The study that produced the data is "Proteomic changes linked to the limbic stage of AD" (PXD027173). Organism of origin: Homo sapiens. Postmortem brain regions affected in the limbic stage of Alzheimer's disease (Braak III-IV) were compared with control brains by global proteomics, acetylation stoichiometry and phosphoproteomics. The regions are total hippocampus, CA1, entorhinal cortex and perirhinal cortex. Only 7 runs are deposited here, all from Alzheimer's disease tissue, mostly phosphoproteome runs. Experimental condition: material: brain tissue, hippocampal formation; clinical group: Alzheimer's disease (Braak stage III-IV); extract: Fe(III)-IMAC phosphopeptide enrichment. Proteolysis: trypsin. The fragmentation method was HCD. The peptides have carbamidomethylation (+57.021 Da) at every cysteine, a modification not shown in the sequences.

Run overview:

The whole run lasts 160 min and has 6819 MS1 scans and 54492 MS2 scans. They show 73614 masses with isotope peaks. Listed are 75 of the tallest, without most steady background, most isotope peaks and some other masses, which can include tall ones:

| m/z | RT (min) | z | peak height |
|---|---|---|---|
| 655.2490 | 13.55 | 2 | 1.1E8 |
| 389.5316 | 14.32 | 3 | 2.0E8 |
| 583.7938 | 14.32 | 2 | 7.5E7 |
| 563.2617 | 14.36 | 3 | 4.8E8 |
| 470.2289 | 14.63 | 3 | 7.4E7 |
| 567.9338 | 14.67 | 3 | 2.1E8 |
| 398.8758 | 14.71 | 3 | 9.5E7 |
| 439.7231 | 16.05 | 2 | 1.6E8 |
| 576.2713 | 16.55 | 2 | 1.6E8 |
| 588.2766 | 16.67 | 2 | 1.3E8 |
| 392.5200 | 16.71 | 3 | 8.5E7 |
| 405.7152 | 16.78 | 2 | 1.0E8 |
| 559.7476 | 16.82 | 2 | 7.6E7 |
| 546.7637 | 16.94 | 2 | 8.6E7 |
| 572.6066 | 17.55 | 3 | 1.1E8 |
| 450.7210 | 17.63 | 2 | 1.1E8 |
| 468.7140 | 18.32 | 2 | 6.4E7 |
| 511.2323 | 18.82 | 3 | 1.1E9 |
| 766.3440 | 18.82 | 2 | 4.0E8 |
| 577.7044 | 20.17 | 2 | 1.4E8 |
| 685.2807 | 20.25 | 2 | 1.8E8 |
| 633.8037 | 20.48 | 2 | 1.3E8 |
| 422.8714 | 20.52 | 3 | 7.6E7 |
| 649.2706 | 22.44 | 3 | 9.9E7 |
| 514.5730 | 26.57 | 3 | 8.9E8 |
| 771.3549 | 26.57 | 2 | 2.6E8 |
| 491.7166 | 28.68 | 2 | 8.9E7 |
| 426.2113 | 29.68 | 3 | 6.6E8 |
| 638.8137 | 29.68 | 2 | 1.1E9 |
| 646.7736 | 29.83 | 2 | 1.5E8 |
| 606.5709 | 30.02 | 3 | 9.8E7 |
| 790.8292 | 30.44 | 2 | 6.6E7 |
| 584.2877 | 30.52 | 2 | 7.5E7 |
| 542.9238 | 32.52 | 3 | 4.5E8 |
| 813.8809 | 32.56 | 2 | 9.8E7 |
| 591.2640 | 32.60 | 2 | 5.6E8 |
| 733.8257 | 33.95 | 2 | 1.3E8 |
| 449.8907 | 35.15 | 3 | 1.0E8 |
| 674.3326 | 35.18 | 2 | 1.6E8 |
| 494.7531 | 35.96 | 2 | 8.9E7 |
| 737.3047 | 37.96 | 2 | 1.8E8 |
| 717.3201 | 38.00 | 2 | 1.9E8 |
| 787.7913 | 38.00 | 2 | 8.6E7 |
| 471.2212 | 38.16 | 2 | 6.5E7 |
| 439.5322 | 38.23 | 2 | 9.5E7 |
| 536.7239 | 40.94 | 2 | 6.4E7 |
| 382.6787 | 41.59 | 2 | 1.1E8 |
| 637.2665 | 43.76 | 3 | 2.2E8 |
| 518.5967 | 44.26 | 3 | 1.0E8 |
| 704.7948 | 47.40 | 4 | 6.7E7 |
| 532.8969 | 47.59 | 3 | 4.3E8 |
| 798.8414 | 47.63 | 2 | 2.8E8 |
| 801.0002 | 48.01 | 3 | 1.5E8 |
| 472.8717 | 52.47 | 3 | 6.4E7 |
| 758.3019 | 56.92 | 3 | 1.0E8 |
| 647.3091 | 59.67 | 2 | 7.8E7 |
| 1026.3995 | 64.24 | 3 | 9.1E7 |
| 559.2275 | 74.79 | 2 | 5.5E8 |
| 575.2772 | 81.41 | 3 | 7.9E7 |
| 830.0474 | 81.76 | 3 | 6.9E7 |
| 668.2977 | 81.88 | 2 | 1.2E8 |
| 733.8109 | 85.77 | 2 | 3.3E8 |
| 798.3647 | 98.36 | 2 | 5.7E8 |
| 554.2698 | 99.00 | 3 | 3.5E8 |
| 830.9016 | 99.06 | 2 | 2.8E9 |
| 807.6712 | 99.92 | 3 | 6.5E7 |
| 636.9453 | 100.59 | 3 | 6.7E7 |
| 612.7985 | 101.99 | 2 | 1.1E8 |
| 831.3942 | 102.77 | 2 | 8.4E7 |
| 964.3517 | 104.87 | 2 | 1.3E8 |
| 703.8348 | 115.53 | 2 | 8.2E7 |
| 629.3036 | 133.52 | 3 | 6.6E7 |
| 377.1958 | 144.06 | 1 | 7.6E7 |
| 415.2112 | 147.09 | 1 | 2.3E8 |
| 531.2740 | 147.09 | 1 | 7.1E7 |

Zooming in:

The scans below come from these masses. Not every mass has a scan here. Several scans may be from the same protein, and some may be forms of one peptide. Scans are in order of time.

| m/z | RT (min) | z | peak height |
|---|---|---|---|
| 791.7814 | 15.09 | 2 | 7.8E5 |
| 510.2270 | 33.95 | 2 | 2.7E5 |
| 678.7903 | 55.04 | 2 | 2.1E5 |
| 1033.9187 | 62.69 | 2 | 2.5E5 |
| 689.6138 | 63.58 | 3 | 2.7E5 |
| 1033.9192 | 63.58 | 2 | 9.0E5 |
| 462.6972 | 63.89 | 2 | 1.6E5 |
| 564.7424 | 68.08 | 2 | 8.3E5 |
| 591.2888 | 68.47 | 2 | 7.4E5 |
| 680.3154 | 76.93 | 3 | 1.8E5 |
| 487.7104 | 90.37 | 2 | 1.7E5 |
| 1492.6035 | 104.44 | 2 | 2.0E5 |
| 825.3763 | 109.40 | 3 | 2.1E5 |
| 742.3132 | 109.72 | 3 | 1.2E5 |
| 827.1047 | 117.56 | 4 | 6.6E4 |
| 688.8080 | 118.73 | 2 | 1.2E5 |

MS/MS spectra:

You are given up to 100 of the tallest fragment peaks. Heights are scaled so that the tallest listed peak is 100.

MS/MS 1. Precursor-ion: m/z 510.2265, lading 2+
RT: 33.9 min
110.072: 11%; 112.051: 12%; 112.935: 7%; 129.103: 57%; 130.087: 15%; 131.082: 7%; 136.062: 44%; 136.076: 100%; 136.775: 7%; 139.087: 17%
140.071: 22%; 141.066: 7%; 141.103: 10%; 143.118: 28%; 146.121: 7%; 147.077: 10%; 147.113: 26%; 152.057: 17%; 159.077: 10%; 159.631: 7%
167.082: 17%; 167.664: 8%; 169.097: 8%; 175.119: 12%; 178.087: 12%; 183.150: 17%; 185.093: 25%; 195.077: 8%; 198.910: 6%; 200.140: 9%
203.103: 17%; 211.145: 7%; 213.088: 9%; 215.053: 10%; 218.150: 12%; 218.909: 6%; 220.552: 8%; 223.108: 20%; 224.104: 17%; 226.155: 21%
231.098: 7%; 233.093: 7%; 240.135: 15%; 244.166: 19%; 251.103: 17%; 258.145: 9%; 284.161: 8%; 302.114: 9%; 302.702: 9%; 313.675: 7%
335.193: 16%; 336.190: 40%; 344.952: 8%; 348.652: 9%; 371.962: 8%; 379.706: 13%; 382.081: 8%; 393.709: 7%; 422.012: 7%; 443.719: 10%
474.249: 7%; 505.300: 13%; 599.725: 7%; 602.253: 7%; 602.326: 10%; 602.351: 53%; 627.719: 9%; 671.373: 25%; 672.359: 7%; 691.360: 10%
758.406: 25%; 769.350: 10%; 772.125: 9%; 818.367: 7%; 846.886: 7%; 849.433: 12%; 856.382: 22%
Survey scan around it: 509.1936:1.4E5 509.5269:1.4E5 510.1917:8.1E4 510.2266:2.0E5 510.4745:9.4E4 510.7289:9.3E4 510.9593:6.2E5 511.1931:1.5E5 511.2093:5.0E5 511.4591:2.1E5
What each peak is: 147.11 -> y1 +K | 335.19 -> y3 +TS | 505.30 -> y5 +GL | 602.35 -> y6 +P | 769.35 -> y7 +S[Phospho] | 856.38 -> y8 +S | 251.10 -> b2 +YS | 129.10 -> y1-H2O | 130.09 -> y1-NH3 | 671.37 -> y7-H3PO4 | 336.19 -> y7-H3PO4^2+ | 758.41 -> y8-H3PO4 | 379.71 -> y8-H3PO4^2+ | 233.09 -> b2-H2O | 223.11 -> a2 | 136.08 -> immonium Y
Rank 1: YSS[Phospho]PGLTSK 0.99
Protein: Target of rapamycin complex 2 subunit MAPKAP1 (MAPKAP1, Q9BPZ7)

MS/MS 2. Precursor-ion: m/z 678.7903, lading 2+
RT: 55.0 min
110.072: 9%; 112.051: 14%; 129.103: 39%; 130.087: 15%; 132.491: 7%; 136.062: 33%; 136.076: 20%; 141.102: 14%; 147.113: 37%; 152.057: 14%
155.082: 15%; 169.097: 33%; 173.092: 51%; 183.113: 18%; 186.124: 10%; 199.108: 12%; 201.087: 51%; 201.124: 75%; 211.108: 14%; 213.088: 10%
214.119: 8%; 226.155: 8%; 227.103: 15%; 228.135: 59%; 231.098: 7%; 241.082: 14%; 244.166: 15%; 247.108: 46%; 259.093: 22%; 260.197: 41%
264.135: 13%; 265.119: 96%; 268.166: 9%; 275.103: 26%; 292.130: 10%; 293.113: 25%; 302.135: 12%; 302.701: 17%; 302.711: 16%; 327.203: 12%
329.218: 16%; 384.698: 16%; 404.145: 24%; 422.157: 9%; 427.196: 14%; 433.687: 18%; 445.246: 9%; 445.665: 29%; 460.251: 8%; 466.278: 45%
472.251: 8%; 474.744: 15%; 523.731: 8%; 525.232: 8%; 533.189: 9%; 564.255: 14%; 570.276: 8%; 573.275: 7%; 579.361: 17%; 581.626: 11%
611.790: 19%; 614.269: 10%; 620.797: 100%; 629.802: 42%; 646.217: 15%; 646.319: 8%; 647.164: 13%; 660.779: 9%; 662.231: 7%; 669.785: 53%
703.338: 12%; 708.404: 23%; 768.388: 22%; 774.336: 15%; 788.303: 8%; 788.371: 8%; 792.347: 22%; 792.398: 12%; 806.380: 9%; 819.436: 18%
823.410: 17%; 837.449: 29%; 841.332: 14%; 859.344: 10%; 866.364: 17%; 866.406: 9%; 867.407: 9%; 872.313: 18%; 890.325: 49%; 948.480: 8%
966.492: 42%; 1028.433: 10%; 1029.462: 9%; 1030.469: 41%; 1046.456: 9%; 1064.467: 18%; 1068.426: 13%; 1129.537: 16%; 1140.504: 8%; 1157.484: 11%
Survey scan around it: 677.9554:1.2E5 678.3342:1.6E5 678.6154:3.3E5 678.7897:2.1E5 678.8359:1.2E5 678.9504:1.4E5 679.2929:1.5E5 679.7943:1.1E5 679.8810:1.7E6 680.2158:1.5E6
What each peak is: 147.11 -> y1 +K | 260.20 -> y2 +L | 427.20 -> y3 +S[Phospho] | 564.26 -> y4 +H | 806.38 -> y6 +EI | 1064.47 -> y8 +EE | 614.27 -> y9^2+ +Y | 293.11 -> b2 +EY | 422.16 -> b3 +E | 129.10 -> y1-H2O | 130.09 -> y1-NH3 | 329.22 -> y3-H3PO4 | 466.28 -> y4-H3PO4 | 579.36 -> y5-H3PO4 | 708.40 -> y6-H3PO4 | 788.37 -> y6-H2O | 837.45 -> y7-H3PO4 | 966.49 -> y8-H3PO4 | 1046.46 -> y8-H2O | 523.73 -> y8-H2O^2+ | 275.10 -> b2-H2O | 404.15 -> b3-H2O | 533.19 -> b4-H2O | 662.23 -> b5-H2O | 265.12 -> a2 | 629.80 -> p-H3PO4^2+ | 669.79 -> p-H2O^2+ | 110.07 -> immonium H | 136.08 -> immonium Y
Rank 1: EYEEEIHS[Phospho]LK 0.99
Protein: Ras/Rap GTPase-activating protein SynGAP (SYNGAP1, Q96PV0)
Looks chimeric with: INVYYNEAAGNK, 2+, precursor 678.33. Ions: 228.14 -> b2 | 327.20 -> b3 | 460.25 -> y5 | 703.34 -> y7 | 866.41 -> y8 | 1029.46 -> y9

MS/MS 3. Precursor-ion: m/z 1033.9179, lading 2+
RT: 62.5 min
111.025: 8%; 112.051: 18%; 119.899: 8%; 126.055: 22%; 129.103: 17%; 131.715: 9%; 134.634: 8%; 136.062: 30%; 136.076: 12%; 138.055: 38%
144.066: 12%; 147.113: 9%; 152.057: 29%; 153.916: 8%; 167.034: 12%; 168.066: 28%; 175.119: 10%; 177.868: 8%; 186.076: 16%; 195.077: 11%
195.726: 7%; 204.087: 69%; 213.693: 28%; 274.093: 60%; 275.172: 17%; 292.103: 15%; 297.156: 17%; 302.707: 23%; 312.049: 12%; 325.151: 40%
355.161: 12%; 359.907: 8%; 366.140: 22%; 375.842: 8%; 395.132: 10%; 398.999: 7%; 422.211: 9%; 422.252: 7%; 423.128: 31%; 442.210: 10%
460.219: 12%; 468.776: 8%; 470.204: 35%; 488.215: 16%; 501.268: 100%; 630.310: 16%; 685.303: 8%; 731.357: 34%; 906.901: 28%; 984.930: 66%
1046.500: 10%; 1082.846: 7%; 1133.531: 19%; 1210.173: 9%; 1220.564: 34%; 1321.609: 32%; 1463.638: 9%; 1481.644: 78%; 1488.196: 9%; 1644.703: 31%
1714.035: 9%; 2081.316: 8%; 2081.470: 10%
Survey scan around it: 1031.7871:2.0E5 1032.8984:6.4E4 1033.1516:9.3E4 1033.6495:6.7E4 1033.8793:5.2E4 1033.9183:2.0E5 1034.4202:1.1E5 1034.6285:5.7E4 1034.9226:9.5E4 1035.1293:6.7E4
What each peak is: 147.11 -> y1 +K | 275.17 -> y2 +Q | 501.27 -> y4 +PE | 630.31 -> y5 +E | 731.36 -> y6 +T | 1046.50 -> y9 +SDI | 1133.53 -> y10 +S | 1220.56 -> y11 +S | 1321.61 -> y12 +T | 1481.64 -> y13 +C | 1644.70 -> y14 +Y | 906.90 -> y16^2+ +PA | 423.13 -> b4 | 129.10 -> y1-H2O | 1463.64 -> y13-H2O | 325.15 -> b4-H3PO4 | 488.22 -> b5-H3PO4 | 395.13 -> a4 | 984.93 -> p-H3PO4^2+ | 355.16 -> int PEQ | 136.08 -> immonium Y
Rank 1: SS[Phospho]PAYCTSSSDITEPEQK 0.80; alternatively S[Phospho]SPAYCTSSSDITEPEQK 0.20
Same sequence; the site is what is uncertain.
Protein: Ras/Rap GTPase-activating protein SynGAP (SYNGAP1, Q96PV0)

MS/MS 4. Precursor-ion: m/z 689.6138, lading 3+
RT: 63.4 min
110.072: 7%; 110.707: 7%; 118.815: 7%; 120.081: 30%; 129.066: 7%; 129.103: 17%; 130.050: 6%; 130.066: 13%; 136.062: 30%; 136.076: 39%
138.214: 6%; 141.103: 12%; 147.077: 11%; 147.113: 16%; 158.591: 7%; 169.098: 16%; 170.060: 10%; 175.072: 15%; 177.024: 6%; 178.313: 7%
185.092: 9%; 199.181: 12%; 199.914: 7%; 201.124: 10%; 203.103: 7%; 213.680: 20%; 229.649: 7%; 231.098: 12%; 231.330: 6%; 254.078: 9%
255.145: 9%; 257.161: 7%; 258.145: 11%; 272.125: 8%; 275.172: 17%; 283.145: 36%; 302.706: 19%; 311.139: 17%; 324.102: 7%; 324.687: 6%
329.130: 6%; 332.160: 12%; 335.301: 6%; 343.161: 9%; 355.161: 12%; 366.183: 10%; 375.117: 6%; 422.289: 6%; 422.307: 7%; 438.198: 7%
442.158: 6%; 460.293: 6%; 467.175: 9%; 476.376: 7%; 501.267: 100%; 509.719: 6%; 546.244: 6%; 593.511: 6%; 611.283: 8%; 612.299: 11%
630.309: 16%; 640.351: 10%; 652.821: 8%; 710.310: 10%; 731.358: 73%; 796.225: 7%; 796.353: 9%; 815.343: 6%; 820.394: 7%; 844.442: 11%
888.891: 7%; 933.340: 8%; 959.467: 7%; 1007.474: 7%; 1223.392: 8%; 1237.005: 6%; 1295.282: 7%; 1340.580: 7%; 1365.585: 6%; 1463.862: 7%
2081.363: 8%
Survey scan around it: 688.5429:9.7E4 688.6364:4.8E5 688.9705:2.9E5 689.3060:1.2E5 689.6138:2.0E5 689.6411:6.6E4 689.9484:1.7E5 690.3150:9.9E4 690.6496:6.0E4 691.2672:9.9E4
What each peak is: 147.11 -> y1 +K | 275.17 -> y2 +Q | 501.27 -> y4 +PE | 630.31 -> y5 +E | 731.36 -> y6 +T | 366.18 -> y6^2+ | 844.44 -> y7 +I | 959.47 -> y8 +D | 175.07 -> b2 +SS | 272.13 -> b3 +P | 343.16 -> b4 +A | 1223.39 -> b11 | 129.10 -> y1-H2O | 257.16 -> y2-H2O | 258.15 -> y2-NH3 | 612.30 -> y5-H2O | 147.08 -> a2 | 332.16 -> int PAY | 355.16 -> int PEQ | 136.08 -> immonium Y
Rank 1: SSPAYCTS[Phospho]SSDITEPEQK 0.35; alternatively SSPAYCTSS[Phospho]SDITEPEQK 0.25; alternatively SSPAYCT[Phospho]SSSDITEPEQK 0.20; alternatively SSPAYCTSSS[Phospho]DITEPEQK 0.10
Same sequence; the site is what is uncertain.
Protein: Ras/Rap GTPase-activating protein SynGAP (SYNGAP1, Q96PV0)

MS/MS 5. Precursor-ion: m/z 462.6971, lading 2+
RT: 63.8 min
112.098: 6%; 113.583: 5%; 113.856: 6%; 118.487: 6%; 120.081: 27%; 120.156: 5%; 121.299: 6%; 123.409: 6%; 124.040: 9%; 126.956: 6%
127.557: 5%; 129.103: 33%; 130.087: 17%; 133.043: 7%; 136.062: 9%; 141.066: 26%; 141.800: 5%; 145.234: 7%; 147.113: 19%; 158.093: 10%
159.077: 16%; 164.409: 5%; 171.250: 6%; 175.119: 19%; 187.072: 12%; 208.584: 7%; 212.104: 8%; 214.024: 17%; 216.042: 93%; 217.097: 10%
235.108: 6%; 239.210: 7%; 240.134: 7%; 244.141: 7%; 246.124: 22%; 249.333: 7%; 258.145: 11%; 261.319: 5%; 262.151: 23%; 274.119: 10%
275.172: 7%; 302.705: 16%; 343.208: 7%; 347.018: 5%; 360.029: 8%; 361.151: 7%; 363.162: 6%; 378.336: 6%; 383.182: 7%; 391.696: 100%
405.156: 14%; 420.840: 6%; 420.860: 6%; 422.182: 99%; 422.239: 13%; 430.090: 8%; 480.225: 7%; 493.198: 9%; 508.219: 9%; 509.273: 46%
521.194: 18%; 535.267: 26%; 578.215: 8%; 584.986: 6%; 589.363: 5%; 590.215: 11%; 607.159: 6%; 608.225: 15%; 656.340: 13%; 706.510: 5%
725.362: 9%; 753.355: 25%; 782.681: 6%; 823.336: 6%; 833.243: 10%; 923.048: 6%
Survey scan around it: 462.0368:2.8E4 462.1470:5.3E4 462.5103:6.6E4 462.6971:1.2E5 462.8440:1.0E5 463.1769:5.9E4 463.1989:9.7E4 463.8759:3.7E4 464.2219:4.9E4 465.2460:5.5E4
What each peak is: 147.11 -> y1 +K | 275.17 -> y2 +Q | 422.24 -> y3 +F | 509.27 -> y4 +S | 656.34 -> y5 +F | 823.34 -> y6 +S[Phospho] | 129.10 -> y1-H2O | 130.09 -> y1-NH3 | 258.15 -> y2-NH3 | 725.36 -> y6-H3PO4 | 120.08 -> immonium F
Rank 1: TS[Phospho]FSFQK 0.85; alternatively T[Phospho]SFSFQK 0.15
Same sequence; the site is what is uncertain.
Protein: Target of rapamycin complex 2 subunit MAPKAP1 (MAPKAP1, Q9BPZ7)

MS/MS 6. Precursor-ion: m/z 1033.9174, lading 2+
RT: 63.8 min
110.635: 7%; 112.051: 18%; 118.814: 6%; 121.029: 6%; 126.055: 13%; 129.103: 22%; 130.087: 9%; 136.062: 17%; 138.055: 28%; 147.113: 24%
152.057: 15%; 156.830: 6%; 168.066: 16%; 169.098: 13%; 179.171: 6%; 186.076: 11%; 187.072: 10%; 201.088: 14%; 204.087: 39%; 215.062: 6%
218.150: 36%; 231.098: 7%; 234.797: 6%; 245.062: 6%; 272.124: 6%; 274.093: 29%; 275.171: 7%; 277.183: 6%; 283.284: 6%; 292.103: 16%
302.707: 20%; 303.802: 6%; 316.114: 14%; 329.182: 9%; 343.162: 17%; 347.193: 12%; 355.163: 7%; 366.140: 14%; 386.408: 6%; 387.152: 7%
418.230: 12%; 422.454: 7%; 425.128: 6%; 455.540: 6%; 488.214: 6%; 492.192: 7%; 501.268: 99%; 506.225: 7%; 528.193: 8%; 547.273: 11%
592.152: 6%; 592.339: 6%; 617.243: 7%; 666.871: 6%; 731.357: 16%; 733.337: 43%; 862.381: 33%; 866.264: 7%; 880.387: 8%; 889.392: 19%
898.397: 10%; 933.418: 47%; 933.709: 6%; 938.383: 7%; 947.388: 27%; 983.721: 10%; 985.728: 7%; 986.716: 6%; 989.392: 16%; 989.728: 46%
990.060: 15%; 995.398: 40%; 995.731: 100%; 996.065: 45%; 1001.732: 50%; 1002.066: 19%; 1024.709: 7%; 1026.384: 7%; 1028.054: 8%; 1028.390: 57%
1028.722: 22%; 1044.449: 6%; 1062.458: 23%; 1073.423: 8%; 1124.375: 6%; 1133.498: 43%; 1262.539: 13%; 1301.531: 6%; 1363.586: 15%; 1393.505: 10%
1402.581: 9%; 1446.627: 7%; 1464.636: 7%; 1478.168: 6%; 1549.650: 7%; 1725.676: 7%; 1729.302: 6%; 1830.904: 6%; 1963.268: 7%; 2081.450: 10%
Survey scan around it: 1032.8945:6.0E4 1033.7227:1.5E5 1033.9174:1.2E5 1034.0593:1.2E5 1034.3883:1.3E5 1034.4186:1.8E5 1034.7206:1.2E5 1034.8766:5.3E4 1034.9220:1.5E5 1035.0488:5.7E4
What each peak is: 147.11 -> y1 +K | 275.17 -> y2 +Q | 501.27 -> y4 +PE | 731.36 -> y6 +TE | 272.12 -> b3 +SSP | 343.16 -> b4 +A | 506.23 -> b5 +Y | 129.10 -> y1-H2O | 130.09 -> y1-NH3 | 488.21 -> b5-H2O
Rank 1: SSPAYCTS[Phospho]SSDITEPEQK 0.30; alternatively SSPAYCTSS[Phospho]SDITEPEQK 0.25; alternatively SSPAYCTSSS[Phospho]DITEPEQK 0.20; alternatively SSPAYCT[Phospho]SSSDITEPEQK 0.15
Same sequence; the site is what is uncertain.
Protein: Ras/Rap GTPase-activating protein SynGAP (SYNGAP1, Q96PV0)

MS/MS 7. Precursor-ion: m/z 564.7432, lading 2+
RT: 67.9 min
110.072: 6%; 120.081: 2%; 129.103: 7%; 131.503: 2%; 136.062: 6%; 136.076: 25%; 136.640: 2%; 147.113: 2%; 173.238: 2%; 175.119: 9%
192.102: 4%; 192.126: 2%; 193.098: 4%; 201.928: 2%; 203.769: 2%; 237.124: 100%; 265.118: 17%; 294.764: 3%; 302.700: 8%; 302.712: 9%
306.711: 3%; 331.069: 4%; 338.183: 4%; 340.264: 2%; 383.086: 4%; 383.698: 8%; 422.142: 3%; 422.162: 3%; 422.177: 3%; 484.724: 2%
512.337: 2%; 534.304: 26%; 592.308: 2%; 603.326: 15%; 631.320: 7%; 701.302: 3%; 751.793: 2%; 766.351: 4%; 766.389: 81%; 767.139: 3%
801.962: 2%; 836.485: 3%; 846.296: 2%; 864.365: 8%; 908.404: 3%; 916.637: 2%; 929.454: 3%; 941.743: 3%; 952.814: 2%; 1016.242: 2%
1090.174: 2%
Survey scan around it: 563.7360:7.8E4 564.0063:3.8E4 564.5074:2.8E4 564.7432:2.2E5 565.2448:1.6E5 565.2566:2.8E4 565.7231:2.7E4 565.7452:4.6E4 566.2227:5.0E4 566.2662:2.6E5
What each peak is: 175.12 -> y1 +R | 338.18 -> y2 +Y | 534.30 -> y4 +PV | 701.30 -> y5 +S[Phospho] | 864.37 -> y6 +Y | 265.12 -> b2 +TY | 603.33 -> y5-H3PO4 | 766.39 -> y6-H3PO4 | 383.70 -> y6-H3PO4^2+ | 929.45 -> y7-H3PO4 | 237.12 -> a2 | 331.07 -> int YS[Phospho] | 136.08 -> immonium Y
Rank 1: TYYS[Phospho]PVYR 0.99
Protein: Plakophilin-4 (PKP4, Q99569)

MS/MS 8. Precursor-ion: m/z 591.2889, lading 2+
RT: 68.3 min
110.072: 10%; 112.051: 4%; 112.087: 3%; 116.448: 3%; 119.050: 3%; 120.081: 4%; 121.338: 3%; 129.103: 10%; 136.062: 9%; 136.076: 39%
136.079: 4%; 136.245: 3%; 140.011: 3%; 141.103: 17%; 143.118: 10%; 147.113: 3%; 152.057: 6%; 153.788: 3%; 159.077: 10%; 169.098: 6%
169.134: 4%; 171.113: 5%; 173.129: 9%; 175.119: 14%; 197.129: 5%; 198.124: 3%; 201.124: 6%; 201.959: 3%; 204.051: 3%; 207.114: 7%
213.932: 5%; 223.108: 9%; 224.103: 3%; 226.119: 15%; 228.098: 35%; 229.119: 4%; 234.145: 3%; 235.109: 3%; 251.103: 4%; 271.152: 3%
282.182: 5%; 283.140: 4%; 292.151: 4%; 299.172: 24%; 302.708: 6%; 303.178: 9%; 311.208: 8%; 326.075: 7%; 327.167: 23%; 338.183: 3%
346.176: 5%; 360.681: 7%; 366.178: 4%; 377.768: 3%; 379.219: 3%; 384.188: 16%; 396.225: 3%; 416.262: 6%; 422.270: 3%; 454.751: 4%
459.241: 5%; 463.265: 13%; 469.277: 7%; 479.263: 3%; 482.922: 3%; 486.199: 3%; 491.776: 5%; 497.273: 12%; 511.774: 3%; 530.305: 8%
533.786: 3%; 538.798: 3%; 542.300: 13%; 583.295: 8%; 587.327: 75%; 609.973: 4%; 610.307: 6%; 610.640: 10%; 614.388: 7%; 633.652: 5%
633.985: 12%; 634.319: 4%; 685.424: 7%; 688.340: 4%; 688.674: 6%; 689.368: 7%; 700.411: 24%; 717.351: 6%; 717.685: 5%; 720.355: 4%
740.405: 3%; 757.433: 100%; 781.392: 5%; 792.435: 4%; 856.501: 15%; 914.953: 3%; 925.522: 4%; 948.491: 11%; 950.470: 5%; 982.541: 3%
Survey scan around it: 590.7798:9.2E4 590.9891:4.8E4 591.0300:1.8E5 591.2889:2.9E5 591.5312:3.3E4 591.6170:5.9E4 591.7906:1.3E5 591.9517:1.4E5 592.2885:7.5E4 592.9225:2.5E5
What each peak is: 175.12 -> y1 +R | 303.18 -> y2 +Q | 416.26 -> y3 +L | 530.31 -> y4 +N | 587.33 -> y5 +G | 700.41 -> y6 +I | 757.43 -> y7 +G | 379.22 -> y7^2+ | 856.50 -> y8 +V | 159.08 -> b2 +TG | 326.08 -> b3 +S[Phospho] | 740.41 -> y7-NH3 | 925.52 -> y9-H3PO4 | 463.27 -> y9-H3PO4^2+ | 982.54 -> y10-H3PO4 | 491.78 -> y10-H3PO4^2+ | 228.10 -> b3-H3PO4 | 327.17 -> b4-H3PO4 | 384.19 -> b5-H3PO4 | 497.27 -> b6-H3PO4 | 542.30 -> p-H3PO4^2+ | 143.12 -> int GI-CO | 171.11 -> int GI | 112.09 -> immonium R-NH3
Rank 1: TGS[Phospho]VGIGNLQR 0.99
Protein: Plakophilin-4 (PKP4, Q99569)

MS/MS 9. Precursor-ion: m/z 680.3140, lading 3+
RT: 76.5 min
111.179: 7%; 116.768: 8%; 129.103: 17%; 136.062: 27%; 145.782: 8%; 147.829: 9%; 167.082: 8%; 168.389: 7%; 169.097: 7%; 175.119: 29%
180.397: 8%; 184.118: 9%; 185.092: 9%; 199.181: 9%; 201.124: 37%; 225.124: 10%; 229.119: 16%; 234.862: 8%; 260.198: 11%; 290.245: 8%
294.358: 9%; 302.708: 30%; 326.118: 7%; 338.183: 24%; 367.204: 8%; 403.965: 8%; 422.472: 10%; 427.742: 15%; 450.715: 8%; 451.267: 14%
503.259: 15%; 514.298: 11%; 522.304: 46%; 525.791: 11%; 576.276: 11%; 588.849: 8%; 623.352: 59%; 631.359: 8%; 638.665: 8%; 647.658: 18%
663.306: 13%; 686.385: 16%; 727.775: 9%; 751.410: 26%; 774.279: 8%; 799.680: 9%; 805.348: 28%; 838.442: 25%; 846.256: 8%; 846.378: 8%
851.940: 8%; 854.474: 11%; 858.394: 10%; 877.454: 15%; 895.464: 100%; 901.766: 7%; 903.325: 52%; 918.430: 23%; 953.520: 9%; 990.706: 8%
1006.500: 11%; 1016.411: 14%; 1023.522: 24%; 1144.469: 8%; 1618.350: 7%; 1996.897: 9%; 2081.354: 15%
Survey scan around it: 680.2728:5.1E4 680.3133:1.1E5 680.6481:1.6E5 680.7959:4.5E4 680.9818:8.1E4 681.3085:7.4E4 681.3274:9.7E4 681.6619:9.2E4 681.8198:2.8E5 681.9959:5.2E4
What each peak is: 175.12 -> y1 +R | 338.18 -> y2 +Y | 451.27 -> y3 +L | 522.30 -> y4 +A | 623.35 -> y5 +T | 751.41 -> y6 +Q | 838.44 -> y7 +S | 895.46 -> y8 +G | 1023.52 -> y9 +Q | 185.09 -> b2 +SP | 774.28 -> b7 | 903.33 -> b8 +E | 1016.41 -> b9 +L | 1144.47 -> b10 +Q | 367.20 -> y6-H2O^2+ | 877.45 -> y8-H2O | 1006.50 -> y9-NH3 | 503.26 -> y9-H2O^2+ | 167.08 -> b2-H2O | 805.35 -> b8-H3PO4 | 918.43 -> b9-H3PO4 | 647.66 -> p-H3PO4^3+ | 201.12 -> int VE-CO | 229.12 -> int VE
Rank 1: SPN[Deamidated]HGT[Phospho]VELQGSQTALYR 0.90
Protein: Plakophilin-4 (PKP4, Q99569)

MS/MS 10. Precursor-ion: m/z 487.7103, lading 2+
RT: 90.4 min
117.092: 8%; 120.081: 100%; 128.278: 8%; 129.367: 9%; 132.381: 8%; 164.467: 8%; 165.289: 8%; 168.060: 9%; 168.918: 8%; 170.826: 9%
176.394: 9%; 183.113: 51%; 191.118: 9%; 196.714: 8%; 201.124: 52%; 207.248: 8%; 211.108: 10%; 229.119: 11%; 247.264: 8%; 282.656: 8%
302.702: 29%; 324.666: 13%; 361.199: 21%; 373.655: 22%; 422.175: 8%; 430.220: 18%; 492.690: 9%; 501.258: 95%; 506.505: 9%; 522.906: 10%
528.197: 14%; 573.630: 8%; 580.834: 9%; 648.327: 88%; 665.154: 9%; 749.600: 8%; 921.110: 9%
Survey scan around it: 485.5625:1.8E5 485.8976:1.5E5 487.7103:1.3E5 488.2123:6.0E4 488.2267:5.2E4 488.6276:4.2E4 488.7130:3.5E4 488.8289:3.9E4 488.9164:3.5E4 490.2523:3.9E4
What each peak is: 361.20 -> y2 +WR | 528.20 -> y3 +S[Phospho] | 373.66 -> y5^2+ +FA | 229.12 -> b2 +EV | 430.22 -> y3-H3PO4 | 501.26 -> y4-H3PO4 | 648.33 -> y5-H3PO4 | 324.67 -> y5-H3PO4^2+ | 211.11 -> b2-H2O | 201.12 -> a2 | 120.08 -> immonium F
Rank 1: EVFAS[Phospho]WR 0.98
Protein: Ras/Rap GTPase-activating protein SynGAP (SYNGAP1, Q96PV0) (or a close relative)

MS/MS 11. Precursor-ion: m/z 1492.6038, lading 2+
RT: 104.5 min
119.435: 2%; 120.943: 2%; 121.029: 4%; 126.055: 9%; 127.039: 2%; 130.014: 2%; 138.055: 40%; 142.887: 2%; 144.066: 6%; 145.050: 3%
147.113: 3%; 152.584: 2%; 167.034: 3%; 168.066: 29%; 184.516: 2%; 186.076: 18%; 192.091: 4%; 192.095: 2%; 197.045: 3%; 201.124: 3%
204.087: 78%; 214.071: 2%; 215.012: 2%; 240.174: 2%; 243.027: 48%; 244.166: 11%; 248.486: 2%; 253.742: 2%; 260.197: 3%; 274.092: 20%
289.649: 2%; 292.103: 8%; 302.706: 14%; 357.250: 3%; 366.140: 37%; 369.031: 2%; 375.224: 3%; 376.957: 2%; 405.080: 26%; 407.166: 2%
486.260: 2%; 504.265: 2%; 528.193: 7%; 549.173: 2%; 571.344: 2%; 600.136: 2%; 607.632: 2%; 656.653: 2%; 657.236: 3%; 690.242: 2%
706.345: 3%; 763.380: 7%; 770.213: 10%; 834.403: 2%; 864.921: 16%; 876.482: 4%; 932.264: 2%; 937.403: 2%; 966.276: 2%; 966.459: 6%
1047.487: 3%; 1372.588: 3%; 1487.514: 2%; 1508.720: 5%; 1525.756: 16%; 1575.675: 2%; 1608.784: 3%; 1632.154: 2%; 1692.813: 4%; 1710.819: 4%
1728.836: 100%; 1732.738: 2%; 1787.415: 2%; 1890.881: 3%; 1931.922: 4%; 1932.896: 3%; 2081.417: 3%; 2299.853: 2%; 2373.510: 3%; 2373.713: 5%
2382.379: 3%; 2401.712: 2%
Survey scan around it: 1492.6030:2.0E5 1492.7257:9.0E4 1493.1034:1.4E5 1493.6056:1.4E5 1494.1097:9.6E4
What each peak is: no ion series assigned
Rank 1: not identified

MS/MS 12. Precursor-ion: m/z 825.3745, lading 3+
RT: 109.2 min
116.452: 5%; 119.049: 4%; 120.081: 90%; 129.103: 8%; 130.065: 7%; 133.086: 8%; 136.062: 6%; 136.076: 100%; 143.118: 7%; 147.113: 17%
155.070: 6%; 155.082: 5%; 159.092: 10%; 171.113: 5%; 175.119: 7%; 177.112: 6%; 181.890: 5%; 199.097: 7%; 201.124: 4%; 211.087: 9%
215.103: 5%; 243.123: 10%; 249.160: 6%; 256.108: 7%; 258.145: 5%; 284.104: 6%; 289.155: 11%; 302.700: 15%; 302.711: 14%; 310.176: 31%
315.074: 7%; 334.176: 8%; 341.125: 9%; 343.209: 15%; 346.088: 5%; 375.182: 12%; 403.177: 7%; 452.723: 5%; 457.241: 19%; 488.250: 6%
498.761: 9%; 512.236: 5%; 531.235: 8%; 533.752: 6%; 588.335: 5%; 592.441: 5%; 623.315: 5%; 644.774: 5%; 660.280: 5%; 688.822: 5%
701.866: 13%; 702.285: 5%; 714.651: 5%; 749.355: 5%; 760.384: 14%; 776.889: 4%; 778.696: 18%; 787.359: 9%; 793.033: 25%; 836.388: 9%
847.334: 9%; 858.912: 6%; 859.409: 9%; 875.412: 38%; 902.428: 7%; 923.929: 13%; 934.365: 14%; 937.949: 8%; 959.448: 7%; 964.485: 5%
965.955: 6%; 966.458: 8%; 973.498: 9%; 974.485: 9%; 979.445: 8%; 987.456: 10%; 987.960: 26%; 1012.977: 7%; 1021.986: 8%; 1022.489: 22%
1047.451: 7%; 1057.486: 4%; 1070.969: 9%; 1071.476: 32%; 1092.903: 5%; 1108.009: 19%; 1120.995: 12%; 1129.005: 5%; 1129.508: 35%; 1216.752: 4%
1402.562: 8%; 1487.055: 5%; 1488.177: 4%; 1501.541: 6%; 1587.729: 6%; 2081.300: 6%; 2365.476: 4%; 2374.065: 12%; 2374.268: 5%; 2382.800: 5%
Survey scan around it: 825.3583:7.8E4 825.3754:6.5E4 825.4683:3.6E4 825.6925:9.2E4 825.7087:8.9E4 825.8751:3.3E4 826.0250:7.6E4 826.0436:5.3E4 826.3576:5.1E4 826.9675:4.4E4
What each peak is: 175.12 -> y1 +R | 343.21 -> y3 +PA | 847.33 -> y7 | 934.37 -> y8 +S | 1047.45 -> y9 +I | 702.29 -> y11^2+ +IY[Phospho] | 1070.97 -> y19^2+ | 171.11 -> b2 +GL | 334.18 -> b3 +Y | 488.25 -> b5 +PG | 974.49 -> b10 | 749.36 -> y7-H3PO4 | 375.18 -> y7-H3PO4^2+ | 836.39 -> y8-H3PO4 | 1021.99 -> y19-H3PO4^2+ | 143.12 -> a2 | 457.24 -> int PGSSK | 136.08 -> immonium Y
Rank 1: GLYPGSSKPSPIY[Phospho]ISSYSS[Phospho]PAR 0.45; alternatively GLYPGSSKPSPIY[Phospho]ISSYS[Phospho]SPAR 0.15; alternatively GLYPGSSKPS[Phospho]PIYISSYSS[Phospho]PAR 0.10; alternatively GLYPGSSKPSPIY[Phospho]ISS[Phospho]YSSPAR 0.10
Same sequence; the site is what is uncertain.
Protein: Plakophilin-4 (PKP4, Q99569), if the peptide is right

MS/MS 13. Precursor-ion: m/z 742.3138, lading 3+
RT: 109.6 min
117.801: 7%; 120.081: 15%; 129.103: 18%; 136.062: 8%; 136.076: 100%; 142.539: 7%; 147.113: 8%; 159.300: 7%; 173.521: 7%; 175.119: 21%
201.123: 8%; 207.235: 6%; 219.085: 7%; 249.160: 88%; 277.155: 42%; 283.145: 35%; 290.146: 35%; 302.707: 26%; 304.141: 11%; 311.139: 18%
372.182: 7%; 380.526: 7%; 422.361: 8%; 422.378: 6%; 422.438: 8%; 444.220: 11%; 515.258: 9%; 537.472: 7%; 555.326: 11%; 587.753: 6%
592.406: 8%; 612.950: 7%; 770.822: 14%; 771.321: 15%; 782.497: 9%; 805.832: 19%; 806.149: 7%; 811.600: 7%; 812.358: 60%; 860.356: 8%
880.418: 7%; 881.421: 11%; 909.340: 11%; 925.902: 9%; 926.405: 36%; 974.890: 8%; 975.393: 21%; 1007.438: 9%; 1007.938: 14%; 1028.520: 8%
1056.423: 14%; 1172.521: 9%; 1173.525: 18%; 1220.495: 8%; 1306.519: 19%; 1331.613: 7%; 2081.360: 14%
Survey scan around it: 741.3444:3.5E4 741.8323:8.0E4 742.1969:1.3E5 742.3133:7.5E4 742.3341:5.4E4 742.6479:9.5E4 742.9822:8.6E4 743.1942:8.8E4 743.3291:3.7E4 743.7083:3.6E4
What each peak is: 175.12 -> y1 +R | 290.15 -> y2 +D | 812.36 -> y6 | 1056.42 -> y8 +ED | 1306.52 -> y10 +SY | 770.82 -> y12^2+ +PH | 974.89 -> y15^2+ +LQS[Phospho] | 277.16 -> b2 +LY | 909.34 -> y14-H2O^2+ | 925.90 -> y15-H3PO4^2+ | 1007.44 -> y16-H3PO4^2+ | 249.16 -> a2 | 283.15 -> int YF-CO | 311.14 -> int YF | 120.08 -> immonium F | 136.08 -> immonium Y | 771.32 -> y12^2+ iso1 | 1007.94 -> y16-H3PO4^2+ iso1
Rank 1: LYLQS[Phospho]PHSYEDPYFDDR 0.99
Protein: Plakophilin-4 (PKP4, Q99569)

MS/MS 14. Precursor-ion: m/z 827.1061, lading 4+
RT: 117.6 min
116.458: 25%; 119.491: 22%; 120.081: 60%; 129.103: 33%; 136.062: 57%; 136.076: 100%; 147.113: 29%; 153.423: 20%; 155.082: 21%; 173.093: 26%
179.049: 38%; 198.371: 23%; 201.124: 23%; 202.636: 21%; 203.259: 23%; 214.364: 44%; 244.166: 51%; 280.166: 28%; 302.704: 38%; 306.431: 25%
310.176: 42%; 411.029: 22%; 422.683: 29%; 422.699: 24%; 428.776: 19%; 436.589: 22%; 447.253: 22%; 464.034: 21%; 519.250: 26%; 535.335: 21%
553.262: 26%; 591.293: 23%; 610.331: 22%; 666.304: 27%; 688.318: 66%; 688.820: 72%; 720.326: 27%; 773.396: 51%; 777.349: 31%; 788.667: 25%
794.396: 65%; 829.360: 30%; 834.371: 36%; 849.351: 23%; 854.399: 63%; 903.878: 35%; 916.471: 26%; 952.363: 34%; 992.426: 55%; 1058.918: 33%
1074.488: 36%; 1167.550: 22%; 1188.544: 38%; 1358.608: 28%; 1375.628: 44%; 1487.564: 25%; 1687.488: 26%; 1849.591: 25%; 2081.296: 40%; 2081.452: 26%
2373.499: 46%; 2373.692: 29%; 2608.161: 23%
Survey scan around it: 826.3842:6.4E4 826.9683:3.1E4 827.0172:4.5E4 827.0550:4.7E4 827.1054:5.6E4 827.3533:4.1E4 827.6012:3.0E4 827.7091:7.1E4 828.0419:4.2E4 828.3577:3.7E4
What each peak is: 147.11 -> y1 +K | 519.25 -> y7 | 720.33 -> y10 +GGS | 777.35 -> y11 +G | 834.37 -> y12 +G | 952.36 -> y25^2+ | 829.36 -> b6 | 992.43 -> b7 +Y | 1188.54 -> b9 +PV | 129.10 -> y1-H2O | 120.08 -> immonium F | 136.08 -> immonium Y
Rank 1: HFTEQWYPVTLPTGS[Phospho]GGSGGMGSGGGGGSGGGSGGK 0.25; alternatively HFTEQWYPVTLPTGSGGS[Phospho]GGMGSGGGGGSGGGSGGK 0.20; alternatively HFTEQWYPVTLPTGSGGSGGMGS[Phospho]GGGGGSGGGSGGK 0.15; alternatively HFTEQWYPVT[Phospho]LPTGSGGSGGMGSGGGGGSGGGSGGK 0.15
Same sequence; the site is what is uncertain.
Protein: Ras/Rap GTPase-activating protein SynGAP (SYNGAP1, Q96PV0), if the peptide is right

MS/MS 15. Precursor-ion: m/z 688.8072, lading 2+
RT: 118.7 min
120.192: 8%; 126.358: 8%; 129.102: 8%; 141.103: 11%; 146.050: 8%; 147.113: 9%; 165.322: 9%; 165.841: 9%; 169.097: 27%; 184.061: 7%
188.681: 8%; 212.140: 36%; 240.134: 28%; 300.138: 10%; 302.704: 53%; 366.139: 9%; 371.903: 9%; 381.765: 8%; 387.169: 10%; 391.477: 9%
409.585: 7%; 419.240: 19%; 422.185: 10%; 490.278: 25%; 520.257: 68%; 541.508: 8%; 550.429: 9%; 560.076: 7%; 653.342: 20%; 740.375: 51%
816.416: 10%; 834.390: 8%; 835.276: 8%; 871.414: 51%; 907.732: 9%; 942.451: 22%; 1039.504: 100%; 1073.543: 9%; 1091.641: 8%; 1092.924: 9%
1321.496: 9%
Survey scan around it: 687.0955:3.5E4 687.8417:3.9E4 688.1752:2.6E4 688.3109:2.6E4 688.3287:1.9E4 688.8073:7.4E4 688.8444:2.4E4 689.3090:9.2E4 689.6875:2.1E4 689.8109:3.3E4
What each peak is: 419.24 -> y3 +PFR | 490.28 -> y4 +A | 653.34 -> y5 +Y | 740.38 -> y6 +S | 871.41 -> y7 +M | 942.45 -> y8 +A | 1039.50 -> y9 +P | 520.26 -> y9^2+ | 240.13 -> b3-H3PO4 | 141.10 -> int PA-CO | 169.10 -> int PA | 300.14 -> int PAM | 387.17 -> int PAMS
Rank 1: GS[Phospho]IPAMSYAPFR 0.99
Protein: Ras/Rap GTPase-activating protein SynGAP (SYNGAP1, Q96PV0)

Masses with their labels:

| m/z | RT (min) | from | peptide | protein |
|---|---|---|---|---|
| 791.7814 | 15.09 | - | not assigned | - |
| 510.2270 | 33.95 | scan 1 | YSS[Phospho]PGLTSK | MAPKAP1 |
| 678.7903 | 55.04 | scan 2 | EYEEEIHS[Phospho]LK | SYNGAP1 |
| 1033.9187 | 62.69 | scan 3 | SS[Phospho]PAYCTSSSDITEPEQK (site uncertain) | SYNGAP1 |
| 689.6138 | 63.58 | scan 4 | SSPAYCTS[Phospho]SSDITEPEQK (site uncertain) | SYNGAP1 |
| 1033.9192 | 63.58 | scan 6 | SSPAYCTS[Phospho]SSDITEPEQK (site uncertain) | SYNGAP1 |
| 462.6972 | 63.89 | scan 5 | TS[Phospho]FSFQK (site uncertain) | MAPKAP1 |
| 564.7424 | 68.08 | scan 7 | TYYS[Phospho]PVYR | PKP4 |
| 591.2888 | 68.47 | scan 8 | TGS[Phospho]VGIGNLQR | PKP4 |
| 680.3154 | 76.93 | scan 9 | SPN[Deamidated]HGT[Phospho]VELQGSQTALYR | PKP4 |
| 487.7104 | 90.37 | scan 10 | EVFAS[Phospho]WR | SYNGAP1 (or a close relative) |
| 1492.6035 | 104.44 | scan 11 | not assigned | - |
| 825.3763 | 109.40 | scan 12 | GLYPGSSKPSPIY[Phospho]ISSYSS[Phospho]PAR (only a guess) | PKP4, if the peptide is right |
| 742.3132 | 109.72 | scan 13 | LYLQS[Phospho]PHSYEDPYFDDR | PKP4 |
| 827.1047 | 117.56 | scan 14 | HFTEQWYPVTLPTGS[Phospho]GGSGGMGSGGGGGSGGGSGGK (only a guess) | SYNGAP1, if the peptide is right |
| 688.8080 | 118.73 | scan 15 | GS[Phospho]IPAMSYAPFR | SYNGAP1 |

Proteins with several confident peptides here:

- Scans 1 and 5: 2 peptides of Target of rapamycin complex 2 subunit MAPKAP1 (MAPKAP1, Q9BPZ7). These scans cover residues 268-276 and 509-515 of its 522 residues.
- Scans 2, 3, 4, 6, 10 and 15: 4 peptides of Ras/Rap GTPase-activating protein SynGAP (SYNGAP1, Q96PV0). These scans cover residues 11-22, 567-573, 816-833 and 1197-1206 of its 1343 residues. 1 of the peptides could also come from a close relative. Scan 14 may belong here too.
- Scans 7, 8, 9 and 13: 4 peptides of Plakophilin-4 (PKP4, Q99569). These scans cover residues 419-455 and 1131-1147 of its 1192 residues. Scan 12 may belong here too.